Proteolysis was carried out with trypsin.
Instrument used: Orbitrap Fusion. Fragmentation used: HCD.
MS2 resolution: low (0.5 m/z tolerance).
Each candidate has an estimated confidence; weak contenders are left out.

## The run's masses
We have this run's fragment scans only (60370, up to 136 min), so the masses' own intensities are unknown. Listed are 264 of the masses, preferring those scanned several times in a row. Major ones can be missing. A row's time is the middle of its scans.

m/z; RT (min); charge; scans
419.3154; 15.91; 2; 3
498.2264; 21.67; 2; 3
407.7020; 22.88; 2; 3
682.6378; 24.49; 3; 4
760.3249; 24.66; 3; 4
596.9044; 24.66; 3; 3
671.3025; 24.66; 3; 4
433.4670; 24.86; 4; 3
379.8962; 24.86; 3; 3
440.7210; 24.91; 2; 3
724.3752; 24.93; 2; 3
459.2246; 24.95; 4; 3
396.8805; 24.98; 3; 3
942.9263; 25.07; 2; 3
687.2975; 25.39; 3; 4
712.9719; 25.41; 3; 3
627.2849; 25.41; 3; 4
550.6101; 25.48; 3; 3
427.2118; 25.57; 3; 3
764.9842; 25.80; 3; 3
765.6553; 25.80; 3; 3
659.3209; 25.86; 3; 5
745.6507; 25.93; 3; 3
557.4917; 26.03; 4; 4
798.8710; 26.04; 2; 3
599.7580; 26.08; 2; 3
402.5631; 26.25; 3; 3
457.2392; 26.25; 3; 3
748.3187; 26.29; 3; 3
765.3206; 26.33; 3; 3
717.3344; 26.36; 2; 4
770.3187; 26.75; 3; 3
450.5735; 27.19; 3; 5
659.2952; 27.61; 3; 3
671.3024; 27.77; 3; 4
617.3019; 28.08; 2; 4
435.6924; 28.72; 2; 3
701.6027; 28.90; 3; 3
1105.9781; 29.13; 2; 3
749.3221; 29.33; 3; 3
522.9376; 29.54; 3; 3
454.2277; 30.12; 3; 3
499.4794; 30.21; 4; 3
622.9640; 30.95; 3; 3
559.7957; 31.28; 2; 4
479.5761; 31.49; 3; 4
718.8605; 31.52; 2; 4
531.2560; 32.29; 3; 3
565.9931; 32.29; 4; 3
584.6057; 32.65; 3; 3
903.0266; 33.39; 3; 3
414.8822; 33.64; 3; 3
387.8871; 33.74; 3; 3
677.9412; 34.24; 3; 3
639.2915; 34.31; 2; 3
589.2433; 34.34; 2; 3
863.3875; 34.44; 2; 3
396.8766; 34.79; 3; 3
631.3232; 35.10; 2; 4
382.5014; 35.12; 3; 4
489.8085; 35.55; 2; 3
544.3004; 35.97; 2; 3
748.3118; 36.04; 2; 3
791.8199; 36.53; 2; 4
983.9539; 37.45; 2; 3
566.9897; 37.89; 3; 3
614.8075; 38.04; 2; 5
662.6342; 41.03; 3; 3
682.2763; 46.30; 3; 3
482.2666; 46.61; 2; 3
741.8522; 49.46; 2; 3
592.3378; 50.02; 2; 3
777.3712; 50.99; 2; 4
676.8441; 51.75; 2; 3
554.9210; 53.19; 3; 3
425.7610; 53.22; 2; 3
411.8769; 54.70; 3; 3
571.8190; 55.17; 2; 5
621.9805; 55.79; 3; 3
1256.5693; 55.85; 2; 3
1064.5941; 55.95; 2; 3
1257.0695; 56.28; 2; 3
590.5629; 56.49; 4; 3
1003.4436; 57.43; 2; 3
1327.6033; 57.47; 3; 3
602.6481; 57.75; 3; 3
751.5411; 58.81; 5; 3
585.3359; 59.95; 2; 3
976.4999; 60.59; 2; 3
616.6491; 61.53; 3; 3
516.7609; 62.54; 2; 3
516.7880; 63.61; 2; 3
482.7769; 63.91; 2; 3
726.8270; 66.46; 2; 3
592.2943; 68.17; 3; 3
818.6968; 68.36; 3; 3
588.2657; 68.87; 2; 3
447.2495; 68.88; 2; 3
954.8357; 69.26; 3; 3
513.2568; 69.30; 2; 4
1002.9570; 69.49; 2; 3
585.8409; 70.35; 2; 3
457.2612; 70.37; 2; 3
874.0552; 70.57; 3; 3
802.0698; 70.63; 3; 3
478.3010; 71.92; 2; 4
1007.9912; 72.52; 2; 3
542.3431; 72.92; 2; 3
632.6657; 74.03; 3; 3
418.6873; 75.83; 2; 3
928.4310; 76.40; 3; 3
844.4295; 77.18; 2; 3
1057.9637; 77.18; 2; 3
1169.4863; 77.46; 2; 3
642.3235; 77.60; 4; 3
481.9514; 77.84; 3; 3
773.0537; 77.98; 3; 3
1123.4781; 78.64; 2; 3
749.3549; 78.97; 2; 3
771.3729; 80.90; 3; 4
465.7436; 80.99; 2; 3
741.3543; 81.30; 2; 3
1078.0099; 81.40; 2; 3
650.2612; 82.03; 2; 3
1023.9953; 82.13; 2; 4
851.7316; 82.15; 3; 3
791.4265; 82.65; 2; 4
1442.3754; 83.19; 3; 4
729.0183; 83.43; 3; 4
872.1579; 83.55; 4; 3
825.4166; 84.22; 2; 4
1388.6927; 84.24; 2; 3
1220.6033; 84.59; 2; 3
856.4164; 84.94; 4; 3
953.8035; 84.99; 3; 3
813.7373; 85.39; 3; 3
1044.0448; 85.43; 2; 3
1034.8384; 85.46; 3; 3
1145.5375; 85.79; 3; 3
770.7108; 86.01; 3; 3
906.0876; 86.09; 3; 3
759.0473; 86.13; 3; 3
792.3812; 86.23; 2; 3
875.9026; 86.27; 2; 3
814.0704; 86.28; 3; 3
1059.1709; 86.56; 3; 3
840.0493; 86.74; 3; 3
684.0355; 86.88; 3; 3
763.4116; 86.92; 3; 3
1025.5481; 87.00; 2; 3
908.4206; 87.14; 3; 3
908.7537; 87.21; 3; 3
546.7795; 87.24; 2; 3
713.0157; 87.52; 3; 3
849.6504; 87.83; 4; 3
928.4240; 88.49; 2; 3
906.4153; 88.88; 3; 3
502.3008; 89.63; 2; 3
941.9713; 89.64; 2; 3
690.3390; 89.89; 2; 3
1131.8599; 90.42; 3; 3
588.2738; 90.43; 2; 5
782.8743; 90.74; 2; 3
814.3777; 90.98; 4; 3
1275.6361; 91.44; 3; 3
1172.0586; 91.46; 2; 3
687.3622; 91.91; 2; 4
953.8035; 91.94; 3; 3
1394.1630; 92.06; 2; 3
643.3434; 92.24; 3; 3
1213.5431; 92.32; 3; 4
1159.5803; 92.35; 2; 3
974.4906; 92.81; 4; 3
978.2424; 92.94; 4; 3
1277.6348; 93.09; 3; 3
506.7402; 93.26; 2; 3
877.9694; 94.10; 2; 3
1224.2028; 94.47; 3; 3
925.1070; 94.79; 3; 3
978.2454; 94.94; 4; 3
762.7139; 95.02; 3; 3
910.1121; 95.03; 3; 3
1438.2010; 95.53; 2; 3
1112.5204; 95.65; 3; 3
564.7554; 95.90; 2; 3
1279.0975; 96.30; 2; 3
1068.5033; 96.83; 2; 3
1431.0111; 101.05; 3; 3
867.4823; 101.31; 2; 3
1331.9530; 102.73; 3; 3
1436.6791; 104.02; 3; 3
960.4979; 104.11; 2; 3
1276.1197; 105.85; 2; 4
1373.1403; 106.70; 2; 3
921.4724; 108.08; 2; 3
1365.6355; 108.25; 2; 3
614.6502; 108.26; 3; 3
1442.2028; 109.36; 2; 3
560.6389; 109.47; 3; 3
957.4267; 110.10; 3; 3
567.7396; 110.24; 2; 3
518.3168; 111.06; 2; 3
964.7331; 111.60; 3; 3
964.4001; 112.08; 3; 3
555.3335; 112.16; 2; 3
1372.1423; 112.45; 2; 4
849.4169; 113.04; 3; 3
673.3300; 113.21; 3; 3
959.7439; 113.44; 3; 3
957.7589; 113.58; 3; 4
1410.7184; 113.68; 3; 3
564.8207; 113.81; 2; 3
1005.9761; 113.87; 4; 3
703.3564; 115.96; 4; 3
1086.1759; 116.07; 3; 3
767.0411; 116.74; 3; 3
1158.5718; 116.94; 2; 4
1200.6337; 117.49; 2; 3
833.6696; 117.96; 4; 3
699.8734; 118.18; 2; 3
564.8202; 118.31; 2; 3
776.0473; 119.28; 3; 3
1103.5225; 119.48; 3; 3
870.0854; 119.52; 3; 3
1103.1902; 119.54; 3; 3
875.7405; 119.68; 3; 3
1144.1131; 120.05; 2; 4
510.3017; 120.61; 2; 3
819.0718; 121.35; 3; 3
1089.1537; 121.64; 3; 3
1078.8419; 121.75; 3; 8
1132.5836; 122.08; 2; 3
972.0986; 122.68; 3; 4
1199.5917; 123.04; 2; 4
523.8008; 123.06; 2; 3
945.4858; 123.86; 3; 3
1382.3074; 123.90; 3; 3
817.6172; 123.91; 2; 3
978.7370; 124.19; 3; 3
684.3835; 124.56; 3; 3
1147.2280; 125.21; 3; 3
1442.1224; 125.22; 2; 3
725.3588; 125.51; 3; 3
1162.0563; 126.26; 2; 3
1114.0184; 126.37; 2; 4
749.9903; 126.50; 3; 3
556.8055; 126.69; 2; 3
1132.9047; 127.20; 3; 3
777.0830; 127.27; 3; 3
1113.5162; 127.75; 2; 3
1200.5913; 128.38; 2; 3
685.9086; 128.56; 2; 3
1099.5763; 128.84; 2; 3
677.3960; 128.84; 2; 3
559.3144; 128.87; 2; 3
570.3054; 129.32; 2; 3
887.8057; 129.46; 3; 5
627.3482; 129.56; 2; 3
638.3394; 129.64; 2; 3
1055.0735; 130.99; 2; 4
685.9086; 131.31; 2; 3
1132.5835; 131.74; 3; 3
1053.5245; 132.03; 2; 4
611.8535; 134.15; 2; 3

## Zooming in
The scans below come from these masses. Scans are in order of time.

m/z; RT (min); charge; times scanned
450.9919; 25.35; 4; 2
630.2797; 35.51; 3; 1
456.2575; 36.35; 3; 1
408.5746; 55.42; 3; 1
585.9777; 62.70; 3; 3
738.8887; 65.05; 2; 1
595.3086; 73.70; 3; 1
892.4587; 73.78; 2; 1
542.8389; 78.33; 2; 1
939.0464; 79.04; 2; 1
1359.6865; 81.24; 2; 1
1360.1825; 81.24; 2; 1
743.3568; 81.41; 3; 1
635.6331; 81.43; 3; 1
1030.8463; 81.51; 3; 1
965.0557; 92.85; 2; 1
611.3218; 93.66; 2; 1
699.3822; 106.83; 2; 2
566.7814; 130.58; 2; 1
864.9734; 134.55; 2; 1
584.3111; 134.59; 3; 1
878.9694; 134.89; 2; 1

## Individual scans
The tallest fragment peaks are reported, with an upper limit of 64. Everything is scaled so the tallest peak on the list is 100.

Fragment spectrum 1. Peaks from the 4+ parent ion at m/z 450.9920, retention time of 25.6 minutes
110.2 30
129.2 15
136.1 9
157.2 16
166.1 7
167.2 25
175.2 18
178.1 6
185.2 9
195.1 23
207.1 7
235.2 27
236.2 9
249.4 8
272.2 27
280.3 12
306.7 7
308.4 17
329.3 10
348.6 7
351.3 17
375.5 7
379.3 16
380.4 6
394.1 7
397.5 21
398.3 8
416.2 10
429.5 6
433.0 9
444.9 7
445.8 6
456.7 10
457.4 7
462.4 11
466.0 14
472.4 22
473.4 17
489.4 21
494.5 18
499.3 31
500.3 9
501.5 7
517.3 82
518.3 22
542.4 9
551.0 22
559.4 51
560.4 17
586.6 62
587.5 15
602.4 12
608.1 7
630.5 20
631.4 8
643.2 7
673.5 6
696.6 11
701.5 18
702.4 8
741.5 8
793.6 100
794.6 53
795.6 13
Proposed peptides:
- RN[+0.9840]GSTIAIGHPHPSTVR 98%
Identified fragments: 110.2 (imm H), 129.2 (a1), 157.2 (y1-H2O), 175.2 (y1), 272.2 (b2), 280.3 (y5²⁺), 329.3 (b3), 351.3 (b7²⁺), 397.5 (y7²⁺), 416.2 (b4), 462.4 (y4), 466.0 (y8²⁺), 489.4 (a5), 494.5 (y9²⁺), 499.3 (b5-H2O), 517.3 (b5), 518.3 (b5 iso1), 551.0 (y10²⁺), 559.4 (y5), 560.4 (y5 iso1), 586.6 (y11²⁺), 602.4 (a6), 630.5 (b6), 631.4 (b6 iso1), 643.2 (y12²⁺), 673.5 (a7), 696.6 (y6), 701.5 (b7), 702.4 (b7 iso1), 793.6 (y7), 794.6 (y7 iso1)

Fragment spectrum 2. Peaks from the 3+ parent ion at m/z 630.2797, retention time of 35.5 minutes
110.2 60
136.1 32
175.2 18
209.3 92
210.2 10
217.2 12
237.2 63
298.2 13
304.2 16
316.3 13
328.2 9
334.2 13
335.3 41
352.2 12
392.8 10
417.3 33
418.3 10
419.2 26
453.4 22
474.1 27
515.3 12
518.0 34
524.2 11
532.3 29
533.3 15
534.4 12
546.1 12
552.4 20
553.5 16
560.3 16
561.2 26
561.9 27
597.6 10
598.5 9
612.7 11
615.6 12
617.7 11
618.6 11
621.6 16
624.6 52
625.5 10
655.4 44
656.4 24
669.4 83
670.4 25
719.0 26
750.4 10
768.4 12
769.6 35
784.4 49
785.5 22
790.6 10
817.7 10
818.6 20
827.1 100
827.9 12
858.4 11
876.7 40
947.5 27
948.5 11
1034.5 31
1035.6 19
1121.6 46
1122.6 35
Proposed peptides:
- HVDTVCISSYDHDNQR 90%
Identified fragments: 110.2 (imm H), 136.1 (imm Y), 175.2 (y1), 209.3 (a2), 237.2 (b2), 328.2 (b6²⁺), 334.2 (b3-H2O), 335.3 (y5²⁺), 352.2 (b3), 392.8 (y6²⁺), 417.3 (y3), 418.3 (y3 iso1), 453.4 (b4), 515.3 (y4-NH3), 518.0 (y8²⁺), 532.3 (y4), 552.4 (b5 or y9-H2O²⁺), 561.2 (y9²⁺), 624.6 (precursor-H2O³⁺), 655.4 (b6), 656.4 (b6 iso1), 669.4 (y5), 670.4 (y5 iso1), 719.0 (y12²⁺), 750.4 (b7-H2O), 768.4 (b7), 769.6 (y13²⁺), 784.4 (y6), 785.5 (y6 iso1), 827.1 (y14²⁺), 876.7 (y15²⁺), 947.5 (y7), 948.5 (y7 iso1), 1034.5 (y8), 1035.6 (y8 iso1), 1121.6 (y9), 1122.6 (y9 iso1)

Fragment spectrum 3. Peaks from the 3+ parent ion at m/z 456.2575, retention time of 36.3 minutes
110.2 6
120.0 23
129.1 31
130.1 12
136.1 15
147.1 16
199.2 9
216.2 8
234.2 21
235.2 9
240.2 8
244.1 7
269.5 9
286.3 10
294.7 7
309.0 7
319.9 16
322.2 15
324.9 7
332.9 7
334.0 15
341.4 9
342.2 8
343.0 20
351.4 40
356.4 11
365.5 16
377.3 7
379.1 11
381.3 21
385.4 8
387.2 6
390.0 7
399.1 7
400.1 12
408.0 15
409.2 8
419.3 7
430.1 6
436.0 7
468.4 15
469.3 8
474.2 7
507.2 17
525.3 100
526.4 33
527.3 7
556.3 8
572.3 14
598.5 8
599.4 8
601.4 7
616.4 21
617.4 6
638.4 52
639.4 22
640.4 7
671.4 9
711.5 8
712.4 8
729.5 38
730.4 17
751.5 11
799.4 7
Proposed peptides:
- KKETELLGSFSK 99%
Identified fragments: 120.0 (imm F), 129.1 (y1-H2O or b2²⁺), 147.1 (y1), 216.2 (y2-H2O), 234.2 (y2), 240.2 (b2-NH3), 319.9 (y6²⁺), 356.4 (b6-H2O²⁺), 365.5 (b6²⁺), 381.3 (y3), 468.4 (y4), 525.3 (y5), 526.4 (y5 iso1), 598.5 (b5-H2O), 616.4 (b5), 617.4 (b5 iso1), 638.4 (y6), 639.4 (y6 iso1), 711.5 (b6-H2O), 729.5 (b6), 730.4 (b6 iso1), 751.5 (y7)

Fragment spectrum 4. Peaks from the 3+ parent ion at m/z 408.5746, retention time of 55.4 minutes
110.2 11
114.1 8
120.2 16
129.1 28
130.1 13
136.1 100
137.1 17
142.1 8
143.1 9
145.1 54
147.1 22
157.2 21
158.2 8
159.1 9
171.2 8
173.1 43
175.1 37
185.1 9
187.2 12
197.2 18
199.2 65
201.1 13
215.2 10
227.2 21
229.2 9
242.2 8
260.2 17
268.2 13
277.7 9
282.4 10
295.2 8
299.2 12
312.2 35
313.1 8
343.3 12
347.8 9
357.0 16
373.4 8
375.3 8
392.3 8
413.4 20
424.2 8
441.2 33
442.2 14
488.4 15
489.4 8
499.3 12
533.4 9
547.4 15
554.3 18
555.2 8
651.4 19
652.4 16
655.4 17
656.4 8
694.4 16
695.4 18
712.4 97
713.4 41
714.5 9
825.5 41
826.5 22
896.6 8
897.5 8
Proposed peptides:
- LLTALGTIEHR 99%
Identified fragments: 110.2 (imm H), 175.1 (y1), 199.2 (a2), 227.2 (b2), 277.7 (y4²⁺), 295.2 (y2-NH3), 312.2 (y2), 357.0 (y6²⁺), 392.3 (b8²⁺), 413.4 (y7²⁺), 424.2 (y3-NH3), 441.2 (y3), 499.3 (y9²⁺), 554.3 (y4), 555.2 (y4 iso1), 655.4 (y5), 656.4 (y5 iso1), 712.4 (y6), 713.4 (y6 iso1), 825.5 (y7), 826.5 (y7 iso1), 896.6 (y8)

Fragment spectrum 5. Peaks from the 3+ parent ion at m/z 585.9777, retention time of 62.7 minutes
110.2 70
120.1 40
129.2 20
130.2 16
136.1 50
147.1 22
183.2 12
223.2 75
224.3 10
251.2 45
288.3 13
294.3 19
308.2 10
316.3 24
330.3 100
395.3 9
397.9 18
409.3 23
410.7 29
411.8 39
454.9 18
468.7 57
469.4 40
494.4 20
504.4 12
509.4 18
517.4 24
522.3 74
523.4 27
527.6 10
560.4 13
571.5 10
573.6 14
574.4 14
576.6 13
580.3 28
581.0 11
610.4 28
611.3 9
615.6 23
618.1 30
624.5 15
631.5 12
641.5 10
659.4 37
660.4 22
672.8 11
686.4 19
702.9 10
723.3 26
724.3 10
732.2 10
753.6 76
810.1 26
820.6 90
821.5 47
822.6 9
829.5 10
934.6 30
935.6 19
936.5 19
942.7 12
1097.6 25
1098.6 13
Proposed peptides:
- HITGLHYNPITNTFK 99%
Identified fragments: 110.2 (imm H), 120.1 (imm F), 136.1 (imm Y), 147.1 (y1), 223.2 (a2), 251.2 (b2), 294.3 (y2), 330.3 (b6²⁺), 395.3 (y3), 409.3 (b4), 411.8 (b7²⁺), 454.9 (b12³⁺), 468.7 (b8²⁺), 494.4 (a5), 504.4 (b5-H2O), 509.4 (y4), 517.4 (b9²⁺), 522.3 (b5), 523.4 (b5 iso1), 580.3 (precursor-H2O³⁺), 610.4 (y5), 611.3 (y5 iso1), 618.1 (y10²⁺), 624.5 (b11²⁺), 659.4 (b6), 702.9 (y12²⁺), 732.2 (b13²⁺), 753.6 (y13²⁺), 810.1 (y14²⁺), 820.6 (y7), 821.5 (y7 iso1), 934.6 (y8), 935.6 (y8 iso1), 1097.6 (y9), 1098.6 (y9 iso1)

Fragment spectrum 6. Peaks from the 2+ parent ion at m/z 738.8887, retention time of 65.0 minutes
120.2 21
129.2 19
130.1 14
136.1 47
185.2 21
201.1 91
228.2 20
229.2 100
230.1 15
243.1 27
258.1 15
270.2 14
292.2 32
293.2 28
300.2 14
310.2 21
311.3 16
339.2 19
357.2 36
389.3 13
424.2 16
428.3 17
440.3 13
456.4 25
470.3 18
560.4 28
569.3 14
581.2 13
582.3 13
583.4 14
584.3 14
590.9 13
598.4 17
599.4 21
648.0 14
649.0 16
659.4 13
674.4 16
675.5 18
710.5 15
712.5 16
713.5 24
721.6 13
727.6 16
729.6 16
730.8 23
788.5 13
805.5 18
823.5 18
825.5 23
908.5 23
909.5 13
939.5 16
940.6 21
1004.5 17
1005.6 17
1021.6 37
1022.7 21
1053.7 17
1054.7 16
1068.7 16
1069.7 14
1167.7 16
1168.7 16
Proposed peptides:
- VEAGVIKDQLNQY 99%
Identified fragments: 136.1 (imm Y), 201.1 (a2), 229.2 (b2), 292.2 (y2-H2O), 300.2 (b3), 310.2 (y2), 339.2 (b4-H2O), 357.2 (b4), 424.2 (y3), 428.3 (a5), 456.4 (b5), 569.3 (b6), 908.5 (y7), 909.5 (y7 iso1), 940.6 (b9), 1021.6 (y8), 1022.7 (y8 iso1), 1053.7 (b10), 1167.7 (b11)

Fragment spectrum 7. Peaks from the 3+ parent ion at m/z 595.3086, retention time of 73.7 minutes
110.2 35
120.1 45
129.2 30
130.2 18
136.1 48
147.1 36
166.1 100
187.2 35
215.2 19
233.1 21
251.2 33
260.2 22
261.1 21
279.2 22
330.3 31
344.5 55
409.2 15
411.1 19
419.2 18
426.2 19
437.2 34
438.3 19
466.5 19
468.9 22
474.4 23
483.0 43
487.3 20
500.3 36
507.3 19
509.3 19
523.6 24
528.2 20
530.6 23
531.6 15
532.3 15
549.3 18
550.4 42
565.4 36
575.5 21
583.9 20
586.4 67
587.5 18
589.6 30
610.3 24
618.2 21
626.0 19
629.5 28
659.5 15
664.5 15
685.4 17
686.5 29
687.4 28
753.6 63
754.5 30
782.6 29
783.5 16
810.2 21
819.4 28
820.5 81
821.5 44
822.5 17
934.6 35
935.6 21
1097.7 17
Compared with scan 5, the neutral mass is about 27.99 Da heavier. The peaks in common include that scan's y4, y5, y7, y8, y9, y10²⁺, y13²⁺ and y14²⁺. Shifted by that mass, divided by the ion's charge: that scan's b2 to 279.2, b4 to 437.2, b5 to 550.4, b6²⁺ to 344.5, b8²⁺ to 483.0.
Proposed peptides:
- [+27.9949]-HITGLHYNPITNTFK 90%
Identified fragments: 110.2 (imm H), 120.1 (imm F), 129.2 (y1-H2O), 136.1 (imm Y), 147.1 (y1), 166.1 (b1), 251.2 (a2), 279.2 (b2), 344.5 (b6²⁺), 411.1 (y7²⁺), 419.2 (b4-H2O), 426.2 (b7²⁺ or b11³⁺), 437.2 (b4), 483.0 (b8²⁺), 509.3 (y4), 532.3 (b5-H2O), 549.3 (y9²⁺), 550.4 (b5), 589.6 (precursor-H2O³⁺), 610.3 (y5), 618.2 (y10²⁺), 629.5 (b11-H2O²⁺), 686.5 (b12-H2O²⁺), 753.6 (y13²⁺), 810.2 (y14²⁺), 819.4 (b14²⁺), 820.5 (y7), 821.5 (y7 iso1), 934.6 (y8), 935.6 (y8 iso1), 1097.7 (y9)

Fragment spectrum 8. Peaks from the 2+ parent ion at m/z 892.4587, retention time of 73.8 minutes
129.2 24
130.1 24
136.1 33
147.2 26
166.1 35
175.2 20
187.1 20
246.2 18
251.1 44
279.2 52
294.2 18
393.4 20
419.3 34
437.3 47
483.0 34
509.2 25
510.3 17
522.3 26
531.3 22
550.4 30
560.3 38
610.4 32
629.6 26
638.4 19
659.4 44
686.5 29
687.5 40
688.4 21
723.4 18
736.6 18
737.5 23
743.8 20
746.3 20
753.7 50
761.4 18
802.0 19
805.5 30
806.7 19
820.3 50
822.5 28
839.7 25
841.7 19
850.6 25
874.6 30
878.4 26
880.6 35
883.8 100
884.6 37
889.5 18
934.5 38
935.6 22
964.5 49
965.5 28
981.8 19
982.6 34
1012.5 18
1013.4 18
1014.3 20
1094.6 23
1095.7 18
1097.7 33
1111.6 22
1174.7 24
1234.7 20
The same neutral mass as scan 7, at another charge and at about the same time. Shared peaks include scan 7's b8²⁺, y1, y4, y5, y7, y8, y9 and y13²⁺.
Proposed peptides:
- [+27.9949]-HITGLHYNPITNTFK 85%
Identified fragments: 129.2 (y1-H2O), 136.1 (imm Y), 147.2 (y1), 166.1 (b1), 251.1 (a2), 279.2 (b2), 294.2 (y2), 419.3 (b4-H2O), 437.3 (b4), 483.0 (b8²⁺), 509.2 (y4), 522.3 (a5 or b9-H2O²⁺), 531.3 (b9²⁺), 550.4 (b5), 610.4 (y5), 638.4 (b11²⁺), 659.4 (a6), 687.5 (b6), 688.4 (b6 iso1), 723.4 (y6), 753.7 (y13²⁺), 820.3 (y7), 850.6 (b7), 883.8 (precursor-H2O²⁺), 934.5 (y8), 935.6 (y8 iso1), 964.5 (b8), 965.5 (b8 iso1), 1097.7 (y9), 1174.7 (b10), 1234.7 (y10)

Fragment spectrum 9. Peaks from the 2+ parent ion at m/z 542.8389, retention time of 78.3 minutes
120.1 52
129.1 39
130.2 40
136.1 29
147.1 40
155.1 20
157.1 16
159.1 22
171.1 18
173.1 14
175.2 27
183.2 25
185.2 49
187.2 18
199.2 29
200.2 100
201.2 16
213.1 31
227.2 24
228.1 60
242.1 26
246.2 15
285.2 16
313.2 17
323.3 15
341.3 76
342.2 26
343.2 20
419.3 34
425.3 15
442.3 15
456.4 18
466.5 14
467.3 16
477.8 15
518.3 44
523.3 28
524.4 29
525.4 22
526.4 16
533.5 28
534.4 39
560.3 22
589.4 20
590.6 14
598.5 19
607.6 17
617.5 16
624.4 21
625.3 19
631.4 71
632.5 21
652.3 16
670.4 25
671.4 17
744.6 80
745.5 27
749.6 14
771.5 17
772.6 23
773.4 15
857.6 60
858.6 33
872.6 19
Proposed peptides:
- NLLIIVSGAGK 99%
Identified fragments: 129.1 (y1-H2O), 130.2 (y1-NH3), 147.1 (y1), 187.2 (y2-NH3), 200.2 (a2), 228.1 (b2), 313.2 (a3), 323.3 (b3-H2O), 341.3 (b3), 419.3 (y5), 518.3 (y6), 631.4 (y7), 632.5 (y7 iso1), 744.6 (y8), 745.5 (y8 iso1), 857.6 (y9), 858.6 (y9 iso1)

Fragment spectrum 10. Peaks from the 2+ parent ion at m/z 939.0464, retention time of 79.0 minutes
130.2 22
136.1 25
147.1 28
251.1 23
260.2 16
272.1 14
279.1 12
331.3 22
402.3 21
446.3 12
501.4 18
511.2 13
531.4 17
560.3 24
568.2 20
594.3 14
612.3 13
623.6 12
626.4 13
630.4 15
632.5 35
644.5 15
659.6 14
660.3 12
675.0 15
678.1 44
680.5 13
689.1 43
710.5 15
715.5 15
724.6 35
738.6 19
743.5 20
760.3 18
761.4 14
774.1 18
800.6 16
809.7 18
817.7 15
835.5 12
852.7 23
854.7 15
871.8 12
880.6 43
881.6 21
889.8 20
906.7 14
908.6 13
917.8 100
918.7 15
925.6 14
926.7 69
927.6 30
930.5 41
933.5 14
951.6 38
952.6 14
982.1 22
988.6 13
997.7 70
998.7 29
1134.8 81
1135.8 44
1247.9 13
Proposed peptides:
- VATSSLALHAPSQIVAAIK 99%
Identified fragments: 130.2 (y1-NH3), 147.1 (y1), 260.2 (y2), 272.1 (b3), 331.3 (y3), 402.3 (y4), 446.3 (b5), 501.4 (y5), 531.4 (a6), 612.3 (b7-H2O), 630.4 (b7), 632.5 (b13²⁺), 689.1 (b14²⁺), 715.5 (a8), 724.6 (y7-H2O), 743.5 (b8), 760.3 (y15²⁺), 774.1 (b16²⁺), 809.7 (b17²⁺), 880.6 (b9), 881.6 (b9 iso1), 889.8 (y18²⁺), 926.7 (y9), 927.6 (y9 iso1), 930.5 (precursor-H2O²⁺), 933.5 (b10-H2O), 951.6 (b10), 952.6 (b10 iso1), 997.7 (y10), 998.7 (y10 iso1), 1134.8 (y11), 1247.9 (y12)

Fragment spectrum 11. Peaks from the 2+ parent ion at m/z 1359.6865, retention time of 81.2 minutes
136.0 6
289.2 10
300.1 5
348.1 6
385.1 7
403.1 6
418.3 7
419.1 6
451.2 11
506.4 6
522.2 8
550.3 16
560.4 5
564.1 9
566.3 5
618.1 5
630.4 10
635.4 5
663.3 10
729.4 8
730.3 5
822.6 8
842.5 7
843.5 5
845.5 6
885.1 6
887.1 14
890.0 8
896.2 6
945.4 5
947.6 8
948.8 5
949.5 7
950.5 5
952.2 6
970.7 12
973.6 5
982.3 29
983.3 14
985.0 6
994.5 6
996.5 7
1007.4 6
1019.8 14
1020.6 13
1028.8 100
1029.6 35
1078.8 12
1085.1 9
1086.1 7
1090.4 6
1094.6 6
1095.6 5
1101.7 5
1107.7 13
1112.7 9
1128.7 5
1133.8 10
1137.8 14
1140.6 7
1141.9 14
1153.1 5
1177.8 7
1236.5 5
Proposed peptides:
- EAVCFIPGEGHTLQEHQIVLVEGGR 90%
Identified fragments: 289.2 (y3), 300.1 (b3), 385.1 (b4-H2O), 403.1 (b4), 418.3 (y4), 550.3 (b5), 630.4 (y6), 635.4 (a6), 663.3 (b6), 729.4 (y7), 730.3 (y7 iso1), 842.5 (y8), 887.1 (y16²⁺), 970.7 (y9), 1019.8 (y19-H2O²⁺), 1028.8 (y19²⁺), 1085.1 (y20²⁺), 1107.7 (y10), 1140.6 (b11)

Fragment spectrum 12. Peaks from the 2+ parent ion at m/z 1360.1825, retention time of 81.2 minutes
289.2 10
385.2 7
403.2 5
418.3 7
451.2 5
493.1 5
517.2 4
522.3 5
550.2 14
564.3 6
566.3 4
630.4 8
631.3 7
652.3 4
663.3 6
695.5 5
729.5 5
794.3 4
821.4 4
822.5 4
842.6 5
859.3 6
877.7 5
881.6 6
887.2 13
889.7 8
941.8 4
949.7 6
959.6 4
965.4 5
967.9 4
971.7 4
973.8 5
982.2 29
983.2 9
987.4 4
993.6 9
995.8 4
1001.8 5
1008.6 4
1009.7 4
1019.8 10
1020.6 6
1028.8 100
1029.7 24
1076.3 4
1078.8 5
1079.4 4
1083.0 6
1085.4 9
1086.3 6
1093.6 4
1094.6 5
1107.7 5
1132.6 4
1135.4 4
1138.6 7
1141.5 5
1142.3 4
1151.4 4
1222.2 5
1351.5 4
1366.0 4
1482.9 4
Proposed peptides:
- EAVCFIPGEGHTLQEHQ[+0.9840]IVLVEGGR 40%
- EAVCFIPGEGHTLQ[+0.9840]EHQIVLVEGGR 40%
These differ only in where the modification sits.
Identified fragments for the first candidate: 289.2 (y3), 385.2 (b4-H2O), 403.2 (b4), 418.3 (y4), 517.2 (y5), 522.3 (a5), 550.2 (b5), 630.4 (y6), 663.3 (b6), 729.5 (y7), 842.6 (y8), 971.7 (y9), 1028.8 (y19²⁺), 1085.4 (y20²⁺)

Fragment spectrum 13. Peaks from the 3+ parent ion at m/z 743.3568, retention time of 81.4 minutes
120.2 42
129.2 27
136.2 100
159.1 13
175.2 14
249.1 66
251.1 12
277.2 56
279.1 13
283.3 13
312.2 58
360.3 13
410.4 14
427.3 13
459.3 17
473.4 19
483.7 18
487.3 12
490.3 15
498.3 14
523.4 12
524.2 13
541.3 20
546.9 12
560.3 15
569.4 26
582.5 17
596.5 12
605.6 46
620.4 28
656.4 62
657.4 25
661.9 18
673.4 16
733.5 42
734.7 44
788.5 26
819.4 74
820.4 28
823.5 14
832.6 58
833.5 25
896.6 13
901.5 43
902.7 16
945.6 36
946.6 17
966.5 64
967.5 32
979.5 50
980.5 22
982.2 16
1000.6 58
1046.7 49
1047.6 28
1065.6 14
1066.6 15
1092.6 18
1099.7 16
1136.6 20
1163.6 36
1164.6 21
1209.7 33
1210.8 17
Proposed peptides:
- KYELSDNELAVFYSAADHR 99%
Identified fragments: 120.2 (imm F), 136.2 (imm Y), 175.2 (y1), 312.2 (y2), 410.4 (y7²⁺), 427.3 (y3), 490.3 (b8²⁺), 498.3 (y4), 546.9 (b9²⁺), 569.4 (y5), 582.5 (b10²⁺), 656.4 (y6), 657.4 (y6 iso1), 819.4 (y7), 820.4 (y7 iso1), 901.5 (b16²⁺), 966.5 (y8), 967.5 (y8 iso1), 979.5 (b8), 980.5 (b8 iso1), 1065.6 (y9), 1092.6 (b9), 1136.6 (y10), 1163.6 (b10), 1164.6 (b10 iso1)

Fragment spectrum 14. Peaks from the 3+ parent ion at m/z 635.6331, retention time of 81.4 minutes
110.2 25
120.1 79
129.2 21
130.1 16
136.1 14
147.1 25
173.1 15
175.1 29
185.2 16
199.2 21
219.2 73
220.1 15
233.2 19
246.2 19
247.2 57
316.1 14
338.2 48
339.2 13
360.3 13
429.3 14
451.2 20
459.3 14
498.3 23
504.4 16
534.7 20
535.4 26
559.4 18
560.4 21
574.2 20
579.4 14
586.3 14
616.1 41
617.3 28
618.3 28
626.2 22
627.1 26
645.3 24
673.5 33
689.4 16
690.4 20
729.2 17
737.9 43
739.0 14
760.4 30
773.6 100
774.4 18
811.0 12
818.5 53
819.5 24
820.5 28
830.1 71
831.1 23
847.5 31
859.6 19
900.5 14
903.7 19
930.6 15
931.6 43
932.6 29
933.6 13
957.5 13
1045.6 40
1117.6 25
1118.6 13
Proposed peptides:
- VFIAEDLGCHMDDVNVK 90%
Identified fragments: 110.2 (imm H), 120.1 (imm F), 129.2 (y1-H2O), 147.1 (y1), 219.2 (a2), 246.2 (y2), 247.2 (b2), 338.2 (b6²⁺), 360.3 (y3 or b3), 459.3 (y4), 559.4 (y10²⁺), 560.4 (b5), 574.2 (y5), 616.1 (y11²⁺), 673.5 (y12²⁺), 689.4 (y6), 737.9 (y13²⁺), 773.6 (y14²⁺ or b14²⁺), 820.5 (y7), 830.1 (y15²⁺), 903.7 (y16²⁺), 957.5 (y8), 1117.6 (y10), 1118.6 (y10 iso1)

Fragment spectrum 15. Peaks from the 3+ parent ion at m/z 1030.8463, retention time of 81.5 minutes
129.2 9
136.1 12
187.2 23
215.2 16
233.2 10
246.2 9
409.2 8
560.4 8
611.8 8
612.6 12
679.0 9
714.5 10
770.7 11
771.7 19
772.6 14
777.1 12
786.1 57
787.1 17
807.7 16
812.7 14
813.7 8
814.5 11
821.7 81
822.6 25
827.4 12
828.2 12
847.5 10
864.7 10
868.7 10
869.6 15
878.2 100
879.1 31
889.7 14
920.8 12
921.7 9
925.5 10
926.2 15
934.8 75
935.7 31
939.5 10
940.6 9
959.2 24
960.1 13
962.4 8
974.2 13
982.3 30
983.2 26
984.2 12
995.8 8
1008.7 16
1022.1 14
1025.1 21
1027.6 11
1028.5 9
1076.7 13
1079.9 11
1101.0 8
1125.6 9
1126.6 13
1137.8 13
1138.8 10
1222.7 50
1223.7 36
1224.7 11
Proposed peptides:
- TLTSQDDKPLNYGHALLPGEGAAMAEYVK as its M+1 isotope 85%
Identified fragments: 129.2 (y1-H2O), 136.1 (imm Y), 187.2 (a2), 215.2 (b2), 246.2 (y2), 409.2 (y3), 611.8 (y12²⁺), 786.1 (b14²⁺), 821.7 (b15²⁺), 878.2 (b16²⁺), 925.5 (b17-H2O²⁺ or y26³⁺), 934.8 (b17²⁺), 939.5 (y9), 974.2 (b18-H2O²⁺), 982.3 (b28³⁺), 995.8 (y19²⁺), 1125.6 (y11), 1222.7 (y12), 1223.7 (y12 iso1)

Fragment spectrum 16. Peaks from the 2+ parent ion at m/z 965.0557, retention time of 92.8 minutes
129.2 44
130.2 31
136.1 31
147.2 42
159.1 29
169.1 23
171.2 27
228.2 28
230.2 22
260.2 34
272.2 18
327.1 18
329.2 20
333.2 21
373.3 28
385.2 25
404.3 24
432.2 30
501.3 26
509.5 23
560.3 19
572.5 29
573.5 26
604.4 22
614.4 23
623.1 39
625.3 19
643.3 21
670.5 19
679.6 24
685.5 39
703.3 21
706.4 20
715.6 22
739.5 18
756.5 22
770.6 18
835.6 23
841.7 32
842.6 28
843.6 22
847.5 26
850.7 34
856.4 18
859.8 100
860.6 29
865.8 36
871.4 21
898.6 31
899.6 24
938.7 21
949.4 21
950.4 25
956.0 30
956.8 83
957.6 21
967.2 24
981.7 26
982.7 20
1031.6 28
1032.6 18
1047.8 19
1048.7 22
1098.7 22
Proposed peptides:
- KTGLSSEQTVNVLAQILK 99%
Identified fragments: 129.2 (y1-H2O), 147.2 (y1), 230.2 (b2), 260.2 (y2), 373.3 (y3), 501.3 (y4), 572.5 (y5), 623.1 (b12²⁺), 685.5 (y6), 703.3 (b7), 835.6 (b16²⁺), 850.7 (y16²⁺), 898.6 (y8), 956.0 (precursor-H2O²⁺), 1031.6 (b10), 1032.6 (b10 iso1), 1098.7 (y10)

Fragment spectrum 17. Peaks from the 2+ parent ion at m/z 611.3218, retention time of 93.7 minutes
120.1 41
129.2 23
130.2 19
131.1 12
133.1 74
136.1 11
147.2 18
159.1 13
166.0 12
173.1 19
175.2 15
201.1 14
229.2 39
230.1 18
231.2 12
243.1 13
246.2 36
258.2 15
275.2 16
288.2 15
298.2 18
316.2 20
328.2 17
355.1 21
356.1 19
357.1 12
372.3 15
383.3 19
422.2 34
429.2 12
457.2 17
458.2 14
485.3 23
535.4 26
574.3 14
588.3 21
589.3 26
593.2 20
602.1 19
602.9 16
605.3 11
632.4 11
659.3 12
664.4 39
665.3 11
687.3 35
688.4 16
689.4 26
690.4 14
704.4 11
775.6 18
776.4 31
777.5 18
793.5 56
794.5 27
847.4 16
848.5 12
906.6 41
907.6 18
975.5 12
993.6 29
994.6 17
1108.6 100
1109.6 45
Proposed peptides:
- LN[+0.9840]SLEELFQK 99%
Identified fragments: 120.1 (imm F), 129.2 (y1-H2O), 147.2 (y1), 201.1 (a2), 229.2 (b2), 258.2 (y2-NH3), 275.2 (y2), 288.2 (a3), 298.2 (b3-H2O), 316.2 (b3), 422.2 (y3), 429.2 (b4), 535.4 (y4), 664.4 (y5), 665.3 (y5 iso1), 687.3 (b6), 688.4 (b6 iso1), 776.4 (y6-NH3), 777.5 (y6-NH3 iso1), 793.5 (y6), 794.5 (y6 iso1), 906.6 (y7), 907.6 (y7 iso1), 975.5 (y8-H2O), 993.6 (y8), 994.6 (y8 iso1), 1108.6 (y9), 1109.6 (y9 iso1)

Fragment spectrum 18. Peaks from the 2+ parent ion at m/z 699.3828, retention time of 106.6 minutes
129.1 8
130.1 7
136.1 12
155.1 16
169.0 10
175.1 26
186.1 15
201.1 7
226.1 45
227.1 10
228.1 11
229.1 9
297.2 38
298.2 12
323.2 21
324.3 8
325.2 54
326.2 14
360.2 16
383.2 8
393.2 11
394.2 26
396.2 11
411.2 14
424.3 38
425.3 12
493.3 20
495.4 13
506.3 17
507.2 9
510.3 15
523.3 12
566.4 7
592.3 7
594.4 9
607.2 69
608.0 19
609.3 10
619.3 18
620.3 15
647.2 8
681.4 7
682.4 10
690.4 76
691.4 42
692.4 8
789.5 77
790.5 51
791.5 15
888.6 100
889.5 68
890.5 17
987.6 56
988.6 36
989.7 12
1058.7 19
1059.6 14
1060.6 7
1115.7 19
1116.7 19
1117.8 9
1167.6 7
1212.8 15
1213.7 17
Proposed peptides:
- ANPGAVVVAIICDR 90%
Identified fragments: 169.0 (b2-NH3), 175.1 (y1), 186.1 (b2), 323.2 (b4-NH3), 383.2 (a5), 393.2 (y3), 394.2 (b5-NH3), 411.2 (b5), 493.3 (b6-NH3), 506.3 (y4), 510.3 (b6), 592.3 (b7-NH3), 607.2 (y12²⁺), 609.3 (b7), 619.3 (y5), 789.5 (y7), 790.5 (y7 iso1), 888.6 (y8), 889.5 (y8 iso1), 987.6 (y9), 988.6 (y9 iso1), 1058.7 (y10), 1059.6 (y10 iso1), 1115.7 (y11), 1212.8 (y12)

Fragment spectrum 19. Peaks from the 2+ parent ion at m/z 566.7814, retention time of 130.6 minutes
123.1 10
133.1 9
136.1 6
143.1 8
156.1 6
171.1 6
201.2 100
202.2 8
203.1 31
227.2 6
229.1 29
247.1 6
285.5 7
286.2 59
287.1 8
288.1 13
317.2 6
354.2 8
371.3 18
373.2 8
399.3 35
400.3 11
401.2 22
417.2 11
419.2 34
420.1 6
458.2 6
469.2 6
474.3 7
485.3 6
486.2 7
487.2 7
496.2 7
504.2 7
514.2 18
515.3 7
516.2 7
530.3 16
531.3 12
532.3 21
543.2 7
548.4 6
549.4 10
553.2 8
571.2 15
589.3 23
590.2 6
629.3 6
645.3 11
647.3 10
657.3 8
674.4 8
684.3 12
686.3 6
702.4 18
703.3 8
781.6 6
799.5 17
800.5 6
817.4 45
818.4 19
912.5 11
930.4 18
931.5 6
Proposed peptides:
- DIGIMDGDLLA 99%
Identified fragments: 201.2 (a2), 203.1 (y2), 229.1 (b2), 286.2 (b3), 371.3 (a4), 399.3 (b4), 400.3 (b4 iso1), 530.3 (b5), 645.3 (b6), 674.4 (a7), 684.3 (b7-H2O), 702.4 (b7), 703.3 (b7 iso1), 817.4 (b8), 818.4 (b8 iso1), 930.4 (b9), 931.5 (b9 iso1)

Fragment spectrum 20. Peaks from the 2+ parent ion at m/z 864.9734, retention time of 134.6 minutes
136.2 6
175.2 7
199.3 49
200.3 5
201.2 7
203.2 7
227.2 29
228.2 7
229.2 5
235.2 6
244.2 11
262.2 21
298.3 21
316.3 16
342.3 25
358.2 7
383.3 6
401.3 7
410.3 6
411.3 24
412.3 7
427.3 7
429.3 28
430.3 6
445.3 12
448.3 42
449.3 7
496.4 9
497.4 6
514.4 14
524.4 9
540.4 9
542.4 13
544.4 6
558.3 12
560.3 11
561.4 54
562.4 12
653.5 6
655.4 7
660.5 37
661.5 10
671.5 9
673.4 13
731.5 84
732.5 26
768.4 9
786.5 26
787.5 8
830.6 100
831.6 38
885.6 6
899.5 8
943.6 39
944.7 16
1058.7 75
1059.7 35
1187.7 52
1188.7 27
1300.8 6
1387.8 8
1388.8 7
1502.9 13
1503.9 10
Proposed peptides:
- LLDSLEDIVAVLGESR 99%
Identified fragments: 175.2 (y1), 199.3 (a2), 227.2 (b2), 244.2 (y2-H2O), 262.2 (y2), 342.3 (b3), 401.3 (a4), 411.3 (b4-H2O), 429.3 (b4), 448.3 (y4), 449.3 (y4 iso1), 514.4 (a5), 524.4 (b5-H2O), 542.4 (b5), 544.4 (y5-NH3), 561.4 (y5), 562.4 (y5 iso1), 653.5 (b6-H2O), 660.5 (y6), 661.5 (y6 iso1), 671.5 (b6), 731.5 (y7), 732.5 (y7 iso1), 768.4 (b7-H2O), 786.5 (b7), 787.5 (b7 iso1), 830.6 (y8), 831.6 (y8 iso1), 899.5 (b8), 943.6 (y9), 944.7 (y9 iso1), 1058.7 (y10), 1059.7 (y10 iso1), 1187.7 (y11), 1188.7 (y11 iso1), 1300.8 (y12), 1387.8 (y13), 1388.8 (y13 iso1), 1502.9 (y14), 1503.9 (y14 iso1)

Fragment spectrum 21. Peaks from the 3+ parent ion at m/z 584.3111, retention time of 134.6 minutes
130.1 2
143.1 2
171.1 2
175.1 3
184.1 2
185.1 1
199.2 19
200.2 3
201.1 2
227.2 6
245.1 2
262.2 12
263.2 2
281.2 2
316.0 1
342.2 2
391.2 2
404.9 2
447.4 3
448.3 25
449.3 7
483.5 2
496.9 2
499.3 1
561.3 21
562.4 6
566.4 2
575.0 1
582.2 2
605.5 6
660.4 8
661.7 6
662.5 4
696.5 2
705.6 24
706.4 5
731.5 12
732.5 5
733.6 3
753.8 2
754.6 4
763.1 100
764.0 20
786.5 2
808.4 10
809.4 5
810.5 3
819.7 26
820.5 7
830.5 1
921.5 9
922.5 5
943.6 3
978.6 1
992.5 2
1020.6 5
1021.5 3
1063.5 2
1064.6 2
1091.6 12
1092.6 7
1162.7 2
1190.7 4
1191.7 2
Relative to scan 20, this peptide measures about 21.98 Da heavier. The peaks in common include scan 20's b2, y1, y2, y4, y5, y6, y7 and y9. Moved by the same mass: that scan's b7 to 808.4, b8 to 921.5.
Proposed peptides:
- LLDSLEDIVAVLGESR + a sodium ion in place of a proton (+21.982 Da) (site open) 90%
Identified fragments: 175.1 (y1), 199.2 (a2), 227.2 (b2), 262.2 (y2), 281.2 (y5²⁺), 391.2 (y3), 448.3 (y4), 449.3 (y4 iso1), 561.3 (y5), 562.4 (y5 iso1), 605.5 (y11²⁺), 660.4 (y6), 705.6 (y13²⁺), 731.5 (y7), 732.5 (y7 iso1), 763.1 (y14²⁺), 808.4 (b7), 809.4 (b7 iso1), 819.7 (y15²⁺), 921.5 (b8), 922.5 (b8 iso1), 943.6 (y9), 1020.6 (b9), 1021.5 (b9 iso1), 1091.6 (b10), 1092.6 (b10 iso1), 1190.7 (b11)

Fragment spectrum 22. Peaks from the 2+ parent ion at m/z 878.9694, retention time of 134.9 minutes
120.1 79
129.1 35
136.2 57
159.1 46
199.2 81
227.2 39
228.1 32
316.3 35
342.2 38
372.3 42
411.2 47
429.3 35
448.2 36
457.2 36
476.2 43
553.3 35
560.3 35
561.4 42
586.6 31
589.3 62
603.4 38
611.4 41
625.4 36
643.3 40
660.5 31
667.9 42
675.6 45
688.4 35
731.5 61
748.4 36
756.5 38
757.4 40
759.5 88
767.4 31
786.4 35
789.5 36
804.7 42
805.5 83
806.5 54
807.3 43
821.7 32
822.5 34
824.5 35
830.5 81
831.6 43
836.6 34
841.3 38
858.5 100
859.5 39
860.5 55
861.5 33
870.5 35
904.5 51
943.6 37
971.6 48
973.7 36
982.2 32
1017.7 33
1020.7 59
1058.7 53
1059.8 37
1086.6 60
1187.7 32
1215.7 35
Against scan 20, the neutral mass is about 27.99 Da heavier. Shared peaks include that scan's b2, b3, b4 and b7. Shifted by that mass: scan 20's y4 to 476.2, y5 to 589.3, y6 to 688.4, y7 to 759.5, y8 to 858.5.
Proposed peptides:
- LLDSLEDIVAVLGES[+27.9949]R 75%
Identified fragments: 199.2 (a2), 227.2 (b2), 342.2 (b3), 429.3 (b4), 476.2 (y4), 589.3 (y5), 688.4 (y6), 759.5 (y7), 786.4 (b7), 822.5 (y15²⁺), 858.5 (y8), 859.5 (y8 iso1), 971.6 (y9), 1086.6 (y10), 1215.7 (y11)

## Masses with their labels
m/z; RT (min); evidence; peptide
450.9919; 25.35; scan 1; RN[+0.9840]GSTIAIGHPHPSTVR
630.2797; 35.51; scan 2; HVDTVCISSYDHDNQR
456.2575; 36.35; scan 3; KKETELLGSFSK
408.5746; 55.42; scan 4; LLTALGTIEHR
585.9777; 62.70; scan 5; HITGLHYNPITNTFK
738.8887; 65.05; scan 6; VEAGVIKDQLNQY
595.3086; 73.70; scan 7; [+27.9949]-HITGLHYNPITNTFK
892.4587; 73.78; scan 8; [+27.9949]-HITGLHYNPITNTFK
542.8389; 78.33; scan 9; NLLIIVSGAGK
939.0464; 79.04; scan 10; VATSSLALHAPSQIVAAIK
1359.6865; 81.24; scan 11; EAVCFIPGEGHTLQEHQIVLVEGGR
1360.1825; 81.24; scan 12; EAVCFIPGEGHTLQEHQ[+0.9840]IVLVEGGR (only a guess)
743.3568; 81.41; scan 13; KYELSDNELAVFYSAADHR
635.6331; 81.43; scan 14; VFIAEDLGCHMDDVNVK
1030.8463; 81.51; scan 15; TLTSQDDKPLNYGHALLPGEGAAMAEYVK as its M+1 isotope
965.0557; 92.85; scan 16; KTGLSSEQTVNVLAQILK
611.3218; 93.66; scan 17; LN[+0.9840]SLEELFQK
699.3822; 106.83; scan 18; ANPGAVVVAIICDR
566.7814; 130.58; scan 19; DIGIMDGDLLA
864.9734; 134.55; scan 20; LLDSLEDIVAVLGESR
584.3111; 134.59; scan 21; LLDSLEDIVAVLGESR with a sodium ion in place of a proton (+21.982 Da) (unlocalised)
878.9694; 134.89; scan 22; LLDSLEDIVAVLGES[+27.9949]R (uncertain)